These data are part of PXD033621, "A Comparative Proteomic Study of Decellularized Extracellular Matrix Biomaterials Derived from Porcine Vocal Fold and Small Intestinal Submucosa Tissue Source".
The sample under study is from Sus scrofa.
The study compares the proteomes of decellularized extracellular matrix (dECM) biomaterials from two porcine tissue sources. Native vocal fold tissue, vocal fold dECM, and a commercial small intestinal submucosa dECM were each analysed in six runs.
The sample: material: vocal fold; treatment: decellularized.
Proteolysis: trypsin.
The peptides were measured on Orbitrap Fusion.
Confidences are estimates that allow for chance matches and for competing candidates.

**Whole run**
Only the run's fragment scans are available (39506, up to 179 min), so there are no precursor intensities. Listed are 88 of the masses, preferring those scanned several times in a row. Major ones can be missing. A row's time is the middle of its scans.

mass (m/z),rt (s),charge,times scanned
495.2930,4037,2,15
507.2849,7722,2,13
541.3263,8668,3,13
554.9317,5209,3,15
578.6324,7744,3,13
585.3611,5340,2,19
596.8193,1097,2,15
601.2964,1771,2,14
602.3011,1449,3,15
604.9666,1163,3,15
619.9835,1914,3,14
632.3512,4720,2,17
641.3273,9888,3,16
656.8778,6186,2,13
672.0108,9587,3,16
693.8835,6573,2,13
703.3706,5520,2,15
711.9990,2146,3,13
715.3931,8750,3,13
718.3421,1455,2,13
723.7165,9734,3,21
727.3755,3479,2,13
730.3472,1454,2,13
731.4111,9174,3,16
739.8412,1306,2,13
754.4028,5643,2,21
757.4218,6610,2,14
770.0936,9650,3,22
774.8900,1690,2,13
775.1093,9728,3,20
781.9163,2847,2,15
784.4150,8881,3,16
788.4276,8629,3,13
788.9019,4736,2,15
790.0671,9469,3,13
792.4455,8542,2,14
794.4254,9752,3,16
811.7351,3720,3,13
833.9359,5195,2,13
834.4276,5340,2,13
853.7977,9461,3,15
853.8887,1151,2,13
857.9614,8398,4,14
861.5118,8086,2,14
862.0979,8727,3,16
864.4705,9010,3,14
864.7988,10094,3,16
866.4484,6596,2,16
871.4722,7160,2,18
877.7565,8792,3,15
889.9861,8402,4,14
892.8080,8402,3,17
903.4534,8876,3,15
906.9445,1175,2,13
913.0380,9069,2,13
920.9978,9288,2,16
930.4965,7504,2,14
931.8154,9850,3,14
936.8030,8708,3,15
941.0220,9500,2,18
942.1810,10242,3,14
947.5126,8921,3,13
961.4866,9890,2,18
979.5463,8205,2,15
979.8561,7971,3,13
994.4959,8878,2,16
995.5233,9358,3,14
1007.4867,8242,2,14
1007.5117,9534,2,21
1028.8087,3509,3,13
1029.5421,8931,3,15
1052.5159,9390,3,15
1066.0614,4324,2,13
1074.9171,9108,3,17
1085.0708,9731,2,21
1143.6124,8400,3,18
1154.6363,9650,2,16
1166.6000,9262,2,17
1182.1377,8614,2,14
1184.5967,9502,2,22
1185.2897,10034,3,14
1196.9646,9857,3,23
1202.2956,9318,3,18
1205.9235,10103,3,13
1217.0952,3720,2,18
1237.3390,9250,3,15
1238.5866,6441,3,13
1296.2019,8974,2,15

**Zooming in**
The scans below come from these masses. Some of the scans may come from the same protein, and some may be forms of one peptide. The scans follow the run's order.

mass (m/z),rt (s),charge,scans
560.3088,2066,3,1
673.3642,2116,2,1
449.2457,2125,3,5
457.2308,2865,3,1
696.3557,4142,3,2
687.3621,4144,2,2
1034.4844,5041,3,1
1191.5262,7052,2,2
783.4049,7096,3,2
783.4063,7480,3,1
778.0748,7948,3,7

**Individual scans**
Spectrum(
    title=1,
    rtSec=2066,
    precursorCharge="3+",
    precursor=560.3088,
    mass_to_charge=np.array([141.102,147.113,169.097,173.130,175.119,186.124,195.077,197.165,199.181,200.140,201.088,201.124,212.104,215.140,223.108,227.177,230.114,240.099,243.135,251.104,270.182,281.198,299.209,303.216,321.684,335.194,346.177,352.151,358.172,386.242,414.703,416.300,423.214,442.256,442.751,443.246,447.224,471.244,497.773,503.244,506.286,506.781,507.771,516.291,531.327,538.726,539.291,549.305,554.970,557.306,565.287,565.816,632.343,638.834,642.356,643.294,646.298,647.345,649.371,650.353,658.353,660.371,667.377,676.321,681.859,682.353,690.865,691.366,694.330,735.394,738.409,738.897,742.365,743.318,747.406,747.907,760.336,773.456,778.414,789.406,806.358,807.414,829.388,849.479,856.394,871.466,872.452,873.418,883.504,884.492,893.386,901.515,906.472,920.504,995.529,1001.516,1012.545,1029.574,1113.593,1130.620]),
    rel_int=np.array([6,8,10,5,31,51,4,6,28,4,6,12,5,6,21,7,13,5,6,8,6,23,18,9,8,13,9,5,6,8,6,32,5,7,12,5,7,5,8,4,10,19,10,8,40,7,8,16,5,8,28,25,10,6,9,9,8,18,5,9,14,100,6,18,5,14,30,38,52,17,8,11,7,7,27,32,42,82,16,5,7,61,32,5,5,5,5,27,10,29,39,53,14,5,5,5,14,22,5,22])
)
Explained peaks: y5 at 660.37, y6 at 773.46, y7 at 901.52, b2 at 186.12, y4 at 531.33, y11 2+ 13C at 691.37, y3 at 416.30, y12 2+ 13C at 747.91, y1 at 175.12, y11 2+ at 690.87, y7-NH3 at 884.49, y12 2+ at 747.41, y9 2+ at 565.82, b3-H2O at 281.20, y9 at 1130.62, y8 at 1029.57, internal SY-CO at 223.11, y8-NH3 2+ at 506.78, b3 at 299.21, y10 2+ at 647.35, b5 at 549.31, b7 at 778.41, b8 at 906.47, y11-NH3 2+ at 682.35, y8-NH3 at 1012.55, internal TQ at 230.11, internal LS at 201.12, y7-NH3 2+ at 442.75, y12-NH3 2+ at 738.90, b6-H2O at 632.34, y7-H2O at 883.50, b2-NH3 at 169.10, y8-H2O 2+ at 506.29, y2 at 303.22, b6 at 650.35, y5-H2O at 642.36, b4 at 386.24, y9-NH3 2+ at 557.31, y5-H2O 2+ at 321.68, internal SY at 251.10, y7-H2O 2+ at 442.26, y10-NH3 2+ at 638.83, internal TQQ at 358.17, b3-H2O 2+ at 141.10, internal LE-CO at 215.14, internal LE at 243.14, internal SYT at 352.15, internal TQ-H2O at 212.10, y11-H2O 2+ at 681.86, y9-NH3 at 1113.59, internal LS-CO at 173.13, internal LEDL at 471.24, y3-NH3 2+ at 200.14
Ranking:
* GKLSYTQQLEDLKR (0.99)
From: Myosin-6 (LOC100736765, A0A8D1DYI9)

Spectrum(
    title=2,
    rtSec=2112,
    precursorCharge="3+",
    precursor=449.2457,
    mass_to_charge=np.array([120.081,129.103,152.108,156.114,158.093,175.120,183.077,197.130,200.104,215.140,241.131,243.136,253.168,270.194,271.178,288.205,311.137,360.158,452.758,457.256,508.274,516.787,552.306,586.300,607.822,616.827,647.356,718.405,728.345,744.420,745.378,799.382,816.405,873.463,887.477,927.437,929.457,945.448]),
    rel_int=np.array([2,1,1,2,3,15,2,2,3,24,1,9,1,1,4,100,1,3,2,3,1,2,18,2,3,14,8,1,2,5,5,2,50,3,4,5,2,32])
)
Explained peaks: y2 at 288.21, a2 at 215.14, y9 2+ at 552.31, y1 at 175.12, y10 2+ at 616.83, b2 at 243.14, y5 at 647.36, y2-NH3 at 271.18, y7-NH3 at 887.48, internal AQTR at 457.26, internal PFD at 360.16, internal AQ at 200.10, y10-H2O 2+ at 607.82, y1-NH3 at 158.09, F immonium at 120.08, y8 2+ at 516.79, y7 2+ at 452.76, y2-H2O at 270.19, y8-NH3 2+ at 508.27
Ranking:
* LEAQTRPFDIR (0.99)
From: Myosin-6 (LOC100736765, A0A8D1DYI9)

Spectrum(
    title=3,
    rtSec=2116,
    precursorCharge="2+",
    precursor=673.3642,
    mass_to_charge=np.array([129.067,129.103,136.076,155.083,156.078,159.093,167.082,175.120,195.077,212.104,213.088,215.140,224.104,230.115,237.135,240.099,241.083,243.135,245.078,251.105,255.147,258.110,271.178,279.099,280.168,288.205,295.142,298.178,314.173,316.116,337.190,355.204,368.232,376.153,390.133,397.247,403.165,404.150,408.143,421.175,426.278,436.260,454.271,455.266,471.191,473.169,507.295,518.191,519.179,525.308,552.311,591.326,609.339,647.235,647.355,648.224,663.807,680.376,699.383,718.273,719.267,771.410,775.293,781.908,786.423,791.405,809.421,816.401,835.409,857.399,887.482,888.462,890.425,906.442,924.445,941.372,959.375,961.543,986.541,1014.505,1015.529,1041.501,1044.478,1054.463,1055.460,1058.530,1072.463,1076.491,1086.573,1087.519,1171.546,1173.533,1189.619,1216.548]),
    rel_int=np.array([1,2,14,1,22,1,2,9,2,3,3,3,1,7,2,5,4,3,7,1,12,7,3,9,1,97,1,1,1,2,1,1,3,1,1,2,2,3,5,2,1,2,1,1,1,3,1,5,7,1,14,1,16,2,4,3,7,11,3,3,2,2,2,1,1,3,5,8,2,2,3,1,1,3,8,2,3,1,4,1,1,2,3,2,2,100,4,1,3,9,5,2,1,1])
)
The same neutral mass as scan 2, in a different charge state and at about the same time. The peaks in common include that scan's b2, y1, y2 and y5.
Explained peaks: b9 at 1058.53, y2 at 288.21, y1 at 175.12, internal QT at 230.12, y5 at 647.36, b6 at 699.38, internal QT-H2O at 212.10, b2 at 243.14, y9-NH3 at 1086.57, a2 at 215.14, y2-NH3 at 271.18, y7-NH3 at 887.48, b9-NH3 at 1041.50, y8-NH3 at 1015.53, b3 at 314.17, y6-NH3 at 786.42
Ranking:
* LEAQTRPFDIR (0.95)
From: Myosin-6 (LOC100736765, A0A8D1DYI9)

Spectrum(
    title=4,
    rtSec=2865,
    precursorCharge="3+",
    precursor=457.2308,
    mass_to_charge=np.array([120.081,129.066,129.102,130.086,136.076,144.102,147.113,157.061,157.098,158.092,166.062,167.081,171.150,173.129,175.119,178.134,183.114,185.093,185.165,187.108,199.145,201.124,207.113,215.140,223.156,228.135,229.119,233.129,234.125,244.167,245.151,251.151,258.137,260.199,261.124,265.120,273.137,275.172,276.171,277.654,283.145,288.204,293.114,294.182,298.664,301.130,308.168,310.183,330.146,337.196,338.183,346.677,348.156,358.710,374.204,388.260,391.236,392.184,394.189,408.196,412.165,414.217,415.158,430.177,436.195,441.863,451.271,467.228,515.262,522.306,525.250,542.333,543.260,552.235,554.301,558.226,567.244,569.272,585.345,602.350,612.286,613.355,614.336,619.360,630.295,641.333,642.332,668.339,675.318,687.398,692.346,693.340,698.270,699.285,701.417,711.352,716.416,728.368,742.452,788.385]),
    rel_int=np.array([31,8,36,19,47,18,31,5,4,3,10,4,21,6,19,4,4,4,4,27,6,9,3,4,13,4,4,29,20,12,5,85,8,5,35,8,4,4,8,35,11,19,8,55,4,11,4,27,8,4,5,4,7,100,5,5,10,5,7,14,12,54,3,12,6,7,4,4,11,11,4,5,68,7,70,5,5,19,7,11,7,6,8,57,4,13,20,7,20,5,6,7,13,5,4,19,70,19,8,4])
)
Explained peaks: b2 at 251.15, y4 at 554.30, b4 at 543.26, y2 at 294.18, b3 at 414.22, Y immonium at 136.08, y1-H2O at 129.10, y4 2+ at 277.65, F immonium at 120.08, y1 at 147.11, b5 at 642.33, y6 at 728.37, b6-H2O at 711.35, y1-NH3 at 130.09, internal PYF at 408.20, a2 at 223.16, y5 at 641.33, internal HYE-H2O at 412.17, internal HYE at 430.18, a4 at 515.26, y2-H2O at 276.17, internal SPY-H2O at 330.15, a5 at 614.34, internal SPY at 348.16, b10 2+ at 612.29, internal YEV at 392.18, b4-H2O at 525.25
Ranking:
* LHYEVSSPYFK (0.99)
From: Cadherin-13 (CDH13, A0A8D0JU15)

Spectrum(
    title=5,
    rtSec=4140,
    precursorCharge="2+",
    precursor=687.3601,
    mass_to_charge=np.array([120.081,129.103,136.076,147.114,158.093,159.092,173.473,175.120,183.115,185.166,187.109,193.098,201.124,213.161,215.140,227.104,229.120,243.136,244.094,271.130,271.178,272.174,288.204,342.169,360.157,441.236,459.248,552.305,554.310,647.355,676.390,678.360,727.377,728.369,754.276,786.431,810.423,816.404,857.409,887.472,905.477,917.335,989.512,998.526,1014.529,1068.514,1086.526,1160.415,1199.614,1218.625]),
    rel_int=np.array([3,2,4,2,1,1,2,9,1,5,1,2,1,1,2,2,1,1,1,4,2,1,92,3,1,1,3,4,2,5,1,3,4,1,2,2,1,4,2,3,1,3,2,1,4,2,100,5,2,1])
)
Against scan 2, the neutral mass is about 27.99 Da heavier. Shared peaks include that scan's y1, y2, y5 and y9 2+. Shifted by that mass: scan 2's b2 to 271.13.
Explained peaks: b9 at 1086.53, y2 at 288.20, y1 at 175.12, y5 at 647.36, y9 2+ at 552.31, b2 at 271.13, b6 at 727.38, b3 at 342.17, y7-NH3 at 887.47, F immonium at 120.08, prec-H2O 2+ at 678.36, b10 at 1199.61, y2-NH3 at 271.18, b9-H2O at 1068.51, y6-NH3 at 786.43, internal DI-CO at 201.12, y1-NH3 at 158.09, internal PFD at 360.16, a2 at 243.14, internal DI at 229.12
Ranking:
* [Formyl]-LEAQTRPFDIR (0.90)
From: Myosin-6 (LOC100736765, A0A8D1DYI9)

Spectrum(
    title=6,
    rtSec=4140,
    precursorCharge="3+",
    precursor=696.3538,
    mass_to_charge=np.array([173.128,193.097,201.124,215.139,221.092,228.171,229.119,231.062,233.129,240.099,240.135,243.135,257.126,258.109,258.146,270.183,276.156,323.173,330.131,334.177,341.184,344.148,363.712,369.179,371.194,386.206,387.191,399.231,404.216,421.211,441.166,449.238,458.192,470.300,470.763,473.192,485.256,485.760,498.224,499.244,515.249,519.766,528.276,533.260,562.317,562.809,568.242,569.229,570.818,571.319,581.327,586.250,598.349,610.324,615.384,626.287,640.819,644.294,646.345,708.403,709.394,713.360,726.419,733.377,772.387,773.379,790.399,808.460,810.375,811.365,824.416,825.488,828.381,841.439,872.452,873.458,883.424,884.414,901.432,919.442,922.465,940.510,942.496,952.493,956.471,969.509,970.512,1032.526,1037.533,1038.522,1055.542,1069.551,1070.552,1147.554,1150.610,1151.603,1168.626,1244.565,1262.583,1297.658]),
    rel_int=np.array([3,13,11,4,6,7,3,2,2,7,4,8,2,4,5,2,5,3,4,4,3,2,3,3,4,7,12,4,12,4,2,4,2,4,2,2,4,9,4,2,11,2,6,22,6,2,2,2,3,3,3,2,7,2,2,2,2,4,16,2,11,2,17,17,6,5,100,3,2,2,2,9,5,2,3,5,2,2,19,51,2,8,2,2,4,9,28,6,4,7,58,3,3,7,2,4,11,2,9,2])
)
Explained peaks: y7 at 790.40, b9 at 1055.54, y8 at 919.44, y4 at 533.26, y8-H2O at 901.43, y6 at 733.38, b6 at 726.42, y5 at 646.35, y3 at 404.22, y3-NH3 at 387.19, internal SL at 201.12, y4-H2O at 515.25, b6-NH3 at 709.39, b10 at 1168.63, b7 at 825.49, y11 at 1262.58, internal LE at 243.14, b8 at 940.51, b2 at 228.17, internal EQ-H2O at 240.10, y3-H2O at 386.21, b9-NH3 at 1038.52, y10 at 1147.55, b9 2+ at 528.28, y7-H2O at 772.39, y9 at 1032.53, y2 at 276.16, y7-NH3 at 773.38, y2-H2O at 258.15, internal EQ at 258.11, internal VDD at 330.13, b10-NH3 at 1151.60, b4 at 470.30, b9-H2O at 1037.53, internal LEQ at 371.19, internal LE-CO at 215.14, b6 2+ at 363.71, b7-NH3 at 808.46, b5-NH3 at 581.33, internal SL-CO at 173.13, internal DL at 229.12, internal QVDD at 458.19, y11-H2O at 1244.57, b10-H2O at 1150.61, internal DDL at 344.15, b9-NH3 2+ at 519.77, internal DD at 231.06, internal QQ at 257.13, internal DDLE at 473.19, b11-NH3 2+ at 640.82, b8 2+ at 470.76, b6-H2O at 708.40
Ranking:
* VKLEQQVDDLEGSLEQEK (0.98)
From: Myosin-6 (LOC100736765, A0A8D1DYI9)
Another precursor seems to contribute: GYISPYFINTSK (2+), giving b2 at 221.09, b3 at 334.18, b4 at 421.21, y4 at 449.24, y7 at 872.45, y8 at 969.51

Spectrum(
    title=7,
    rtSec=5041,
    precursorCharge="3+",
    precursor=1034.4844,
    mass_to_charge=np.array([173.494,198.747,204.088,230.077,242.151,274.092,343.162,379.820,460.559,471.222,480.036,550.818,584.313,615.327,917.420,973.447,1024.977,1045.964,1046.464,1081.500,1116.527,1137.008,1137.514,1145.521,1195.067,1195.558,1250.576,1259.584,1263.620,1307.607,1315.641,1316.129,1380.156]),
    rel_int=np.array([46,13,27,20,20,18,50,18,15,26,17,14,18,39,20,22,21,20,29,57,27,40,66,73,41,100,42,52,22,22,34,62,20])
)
Explained peaks: y20 2+ 13C at 1195.56, y19 2+ at 1145.52, y19-NH3 2+ 13C at 1137.51, y22 2+ at 1316.13, y18 2+ at 1081.50, y21 2+ at 1259.58, b3 at 343.16, y21-H2O 2+ at 1250.58, y20 2+ at 1195.07, y19-NH3 2+ at 1137.01, y17 2+ 13C at 1046.46, b4 at 471.22, y22-NH3 2+ at 1307.61, internal LQ at 242.15, y23 2+ at 1380.16, y15 2+ at 917.42, b2 at 230.08, y17 2+ at 1045.96, b5 at 584.31
Ranking:
* NDLQLQ[Deamidated]VQAEQDNLNDAEERC[Carboxymethyl]DQLIK (0.80)
* NDLQLQVQ[Deamidated]AEQDNLNDAEERC[Carboxymethyl]DQLIK (0.05)
Positional isomers that this scan does not fully resolve.
From: Myosin-6 (LOC100736765, A0A8D1DYI9)

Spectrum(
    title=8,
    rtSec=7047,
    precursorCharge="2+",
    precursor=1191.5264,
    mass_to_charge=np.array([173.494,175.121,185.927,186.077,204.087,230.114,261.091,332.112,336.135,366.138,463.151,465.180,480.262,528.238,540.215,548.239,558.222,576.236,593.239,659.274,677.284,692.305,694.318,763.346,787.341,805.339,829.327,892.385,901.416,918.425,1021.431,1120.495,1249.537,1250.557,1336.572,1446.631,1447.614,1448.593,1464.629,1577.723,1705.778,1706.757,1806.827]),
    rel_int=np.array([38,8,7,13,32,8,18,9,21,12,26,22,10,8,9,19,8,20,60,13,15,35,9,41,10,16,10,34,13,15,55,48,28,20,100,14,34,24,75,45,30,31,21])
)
Explained peaks: y11 at 1336.57, y12 at 1464.63, y4 at 593.24, y8 at 1021.43, y9 at 1120.50, y13 at 1577.72, y6 at 763.35, y5 at 692.31, y7 at 892.39, y12-NH3 at 1447.61, y14 at 1705.78, y10 at 1249.54, b4 at 463.15, y3 at 465.18, y15 at 1806.83, y2 at 336.14, b5 at 576.24, a5 at 548.24, b2 at 261.09, b7 at 805.34, b8 at 918.43, b6 at 677.28, y12-H2O at 1446.63, b6-H2O at 659.27, b7-H2O at 787.34, internal ESD at 332.11, y1 at 175.12, b5-H2O at 558.22, internal TQ at 230.11
Ranking:
* MESDLTQLQSEVEEAVQEC[Carboxymethyl]R (0.99)
From: Myosin-6 (LOC100736765, A0A8D1DYI9)

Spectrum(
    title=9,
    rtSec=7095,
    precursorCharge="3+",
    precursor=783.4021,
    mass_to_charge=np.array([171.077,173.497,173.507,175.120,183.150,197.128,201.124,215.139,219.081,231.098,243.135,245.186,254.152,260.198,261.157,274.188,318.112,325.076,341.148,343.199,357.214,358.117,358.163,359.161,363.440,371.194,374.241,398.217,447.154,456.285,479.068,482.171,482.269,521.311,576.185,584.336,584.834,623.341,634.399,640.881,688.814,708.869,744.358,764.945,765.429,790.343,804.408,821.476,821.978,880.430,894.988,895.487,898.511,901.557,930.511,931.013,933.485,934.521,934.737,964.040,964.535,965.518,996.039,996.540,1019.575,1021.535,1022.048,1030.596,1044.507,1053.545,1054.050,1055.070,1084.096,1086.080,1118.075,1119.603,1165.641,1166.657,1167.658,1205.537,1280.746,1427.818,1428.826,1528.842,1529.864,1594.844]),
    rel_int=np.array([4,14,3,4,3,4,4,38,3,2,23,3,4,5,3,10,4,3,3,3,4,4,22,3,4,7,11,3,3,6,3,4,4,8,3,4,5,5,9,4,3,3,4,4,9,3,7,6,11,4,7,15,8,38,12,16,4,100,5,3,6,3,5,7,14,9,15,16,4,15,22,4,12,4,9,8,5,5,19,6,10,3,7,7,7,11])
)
Explained peaks: a2 at 215.14, y8 at 901.56, b2 at 243.14, b3 at 358.16, y18 2+ 13C at 1054.05, y10 at 1167.66, y9 at 1030.60, y16 2+ 13C at 931.01, y18 2+ at 1053.55, y16 2+ at 930.51, y14 2+ 13C at 821.98, y3 at 374.24, y11 at 1280.75, y19 2+ at 1118.08, y5 at 634.40, y4 at 521.31, y16-CH4SO 2+ at 898.51, y15 2+ at 894.99, y13 at 1528.84, y17 2+ 13C at 996.54, y14 2+ at 821.48, y17-CH4SO 2+ 13C at 964.54, y10 2+ 13C at 584.83, y17 2+ at 996.04, y2 at 260.20, y13 2+ at 764.95, y10 2+ at 584.34, y3-NH3 at 357.21, y11 2+ at 640.88, internal DMA at 318.11, y17-CH4SO 2+ at 964.04, y12 at 1427.82, y4 2+ at 261.16, internal EDMA at 447.15, internal FLH at 398.22
Ranking:
* IEDMAM[Oxidation]LTFLHEPAVLFNLK (0.98)
From: Myosin-6 (LOC100736765, A0A8D1DYI9)

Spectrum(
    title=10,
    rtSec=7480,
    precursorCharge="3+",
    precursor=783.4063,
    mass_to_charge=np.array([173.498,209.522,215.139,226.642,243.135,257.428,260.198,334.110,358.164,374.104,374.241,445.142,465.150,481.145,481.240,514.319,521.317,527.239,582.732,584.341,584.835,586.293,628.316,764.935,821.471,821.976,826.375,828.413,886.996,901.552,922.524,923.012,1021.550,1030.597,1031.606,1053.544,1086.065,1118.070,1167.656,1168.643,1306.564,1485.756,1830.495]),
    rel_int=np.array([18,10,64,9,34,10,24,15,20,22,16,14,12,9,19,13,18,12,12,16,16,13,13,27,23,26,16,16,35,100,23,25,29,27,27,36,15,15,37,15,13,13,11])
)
Same precursor as scan 9, but 6 min later. A modification may sit on another residue here, which would move the fragments between the two sites. Recurring here: that scan's y8, y9, y10, y10 2+, y13 2+, y14 2+, y18 2+ and y19 2+.
Explained peaks: y8 at 901.55, a2 at 215.14, y10 at 1167.66, y18 2+ at 1053.54, y15 2+ at 887.00, b2 at 243.14, y18-CH4SO 2+ at 1021.55, y13 2+ at 764.94, y9 13C at 1031.61, y9 at 1030.60, y14 2+ 13C at 821.98, y2 at 260.20, y14 2+ at 821.47, y16 2+ at 922.52, b3 at 358.16, y4 at 521.32, y3 at 374.24, y10 2+ at 584.34, y19 2+ at 1118.07, internal DM[Oxidation]A at 334.11, y19-CH4SO 2+ at 1086.07, internal DM[Oxidation]AM at 465.15
Ranking:
* IEDM[Oxidation]AMLTFLHEPAVLFNLK (0.98)
From: Myosin-6 (LOC100736765, A0A8D1DYI9)

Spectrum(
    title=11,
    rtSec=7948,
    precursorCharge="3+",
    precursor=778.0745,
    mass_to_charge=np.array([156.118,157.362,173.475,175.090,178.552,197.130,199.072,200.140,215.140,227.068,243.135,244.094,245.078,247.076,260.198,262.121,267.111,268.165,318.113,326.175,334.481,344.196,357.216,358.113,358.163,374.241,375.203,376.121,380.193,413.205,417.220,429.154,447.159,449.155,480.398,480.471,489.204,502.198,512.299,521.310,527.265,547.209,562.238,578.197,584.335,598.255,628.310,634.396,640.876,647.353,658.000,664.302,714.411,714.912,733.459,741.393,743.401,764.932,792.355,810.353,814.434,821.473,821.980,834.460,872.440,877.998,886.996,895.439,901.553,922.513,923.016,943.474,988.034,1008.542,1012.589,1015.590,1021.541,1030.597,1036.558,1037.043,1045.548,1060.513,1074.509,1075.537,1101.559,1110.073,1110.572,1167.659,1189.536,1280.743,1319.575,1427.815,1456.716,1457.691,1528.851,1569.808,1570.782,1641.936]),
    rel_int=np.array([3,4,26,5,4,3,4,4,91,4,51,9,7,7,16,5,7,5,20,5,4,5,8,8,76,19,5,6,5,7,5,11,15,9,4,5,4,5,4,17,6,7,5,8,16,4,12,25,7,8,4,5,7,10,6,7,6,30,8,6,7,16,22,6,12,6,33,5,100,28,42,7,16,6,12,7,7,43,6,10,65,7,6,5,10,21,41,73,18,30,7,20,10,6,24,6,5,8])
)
Compared with scan 9, the neutral mass is about 15.98 Da lighter. Shared peaks include scan 9's y10, y10 2+, y11, y11 2+, y12, y13, y13 2+ and y14 2+. Moved by the same mass, divided by the ion's charge: scan 9's y15 2+ to 887.00, y16 2+ to 922.51, y17 2+ to 988.03, y18 2+ to 1045.55, y19 2+ to 1110.07.
Explained peaks: y8 at 901.55, a2 at 215.14, b3 at 358.16, y10 at 1167.66, y18 2+ at 1045.55, b2 at 243.14, y9 at 1030.60, y16 2+ 13C at 923.02, y19 2+ 13C at 1110.57, y15 2+ at 887.00, y13 2+ at 764.93, y11 at 1280.74, y16 2+ at 922.51, y5 at 634.40, y13 at 1528.85, y14 2+ 13C at 821.98, y19 2+ at 1110.07, y12 at 1427.82, internal DMA at 318.11, y3 at 374.24, y4 at 521.31, y17 2+ at 988.03, y14 2+ at 821.47, y10 2+ at 584.34, y2 at 260.20, internal EDMA at 447.16, y9-H2O at 1012.59, y12 2+ 13C at 714.91, y19-NH3 2+ at 1101.56, y18-NH3 2+ at 1037.04, internal DMAM at 449.16, y14 at 1641.94, y3-NH3 at 357.22, y12 2+ at 714.41, internal DM at 247.08, y11 2+ at 640.88, internal ED at 245.08, internal HE at 267.11, y15-H2O 2+ at 878.00, y6 at 733.46, internal EDM at 376.12, internal FLHE at 527.27, internal LFN at 375.20, internal PAV at 268.17, internal FN at 262.12, internal LHE at 380.19, internal AMLT at 417.22, b4 at 489.20, internal ED-H2O at 227.07
Ranking:
* IEDMAMLTFLHEPAVLFNLK (0.99)
From: Myosin-6 (LOC100736765, A0A8D1DYI9)

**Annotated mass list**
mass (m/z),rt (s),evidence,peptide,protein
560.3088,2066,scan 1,GKLSYTQQLEDLKR,Myosin-6 (A0A8D1DYI9)
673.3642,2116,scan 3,LEAQTRPFDIR,Myosin-6 (A0A8D1DYI9)
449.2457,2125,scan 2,LEAQTRPFDIR,Myosin-6 (A0A8D1DYI9)
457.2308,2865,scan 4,LHYEVSSPYFK,CDH13
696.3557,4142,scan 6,VKLEQQVDDLEGSLEQEK,Myosin-6 (A0A8D1DYI9)
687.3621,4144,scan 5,[Formyl]-LEAQTRPFDIR,Myosin-6 (A0A8D1DYI9)
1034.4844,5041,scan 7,NDLQLQ[Deamidated]VQAEQDNLNDAEERC[Carboxymethyl]DQLIK (site uncertain),Myosin-6 (A0A8D1DYI9)
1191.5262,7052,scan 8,MESDLTQLQSEVEEAVQEC[Carboxymethyl]R,Myosin-6 (A0A8D1DYI9)
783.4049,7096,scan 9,IEDMAM[Oxidation]LTFLHEPAVLFNLK,Myosin-6 (A0A8D1DYI9)
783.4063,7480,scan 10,IEDM[Oxidation]AMLTFLHEPAVLFNLK,Myosin-6 (A0A8D1DYI9)
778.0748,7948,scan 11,IEDMAMLTFLHEPAVLFNLK,Myosin-6 (A0A8D1DYI9)

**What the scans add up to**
- Scans 1, 2, 3, 5, 6, 7, 8, 9, 10 and 11: 6 peptides of Myosin-6 (LOC100736765, A0A8D1DYI9). These scans cover residues 24-34, 87-106, 887-912, 1027-1044, 1306-1319 and 1732-1751 of its 2040 residues.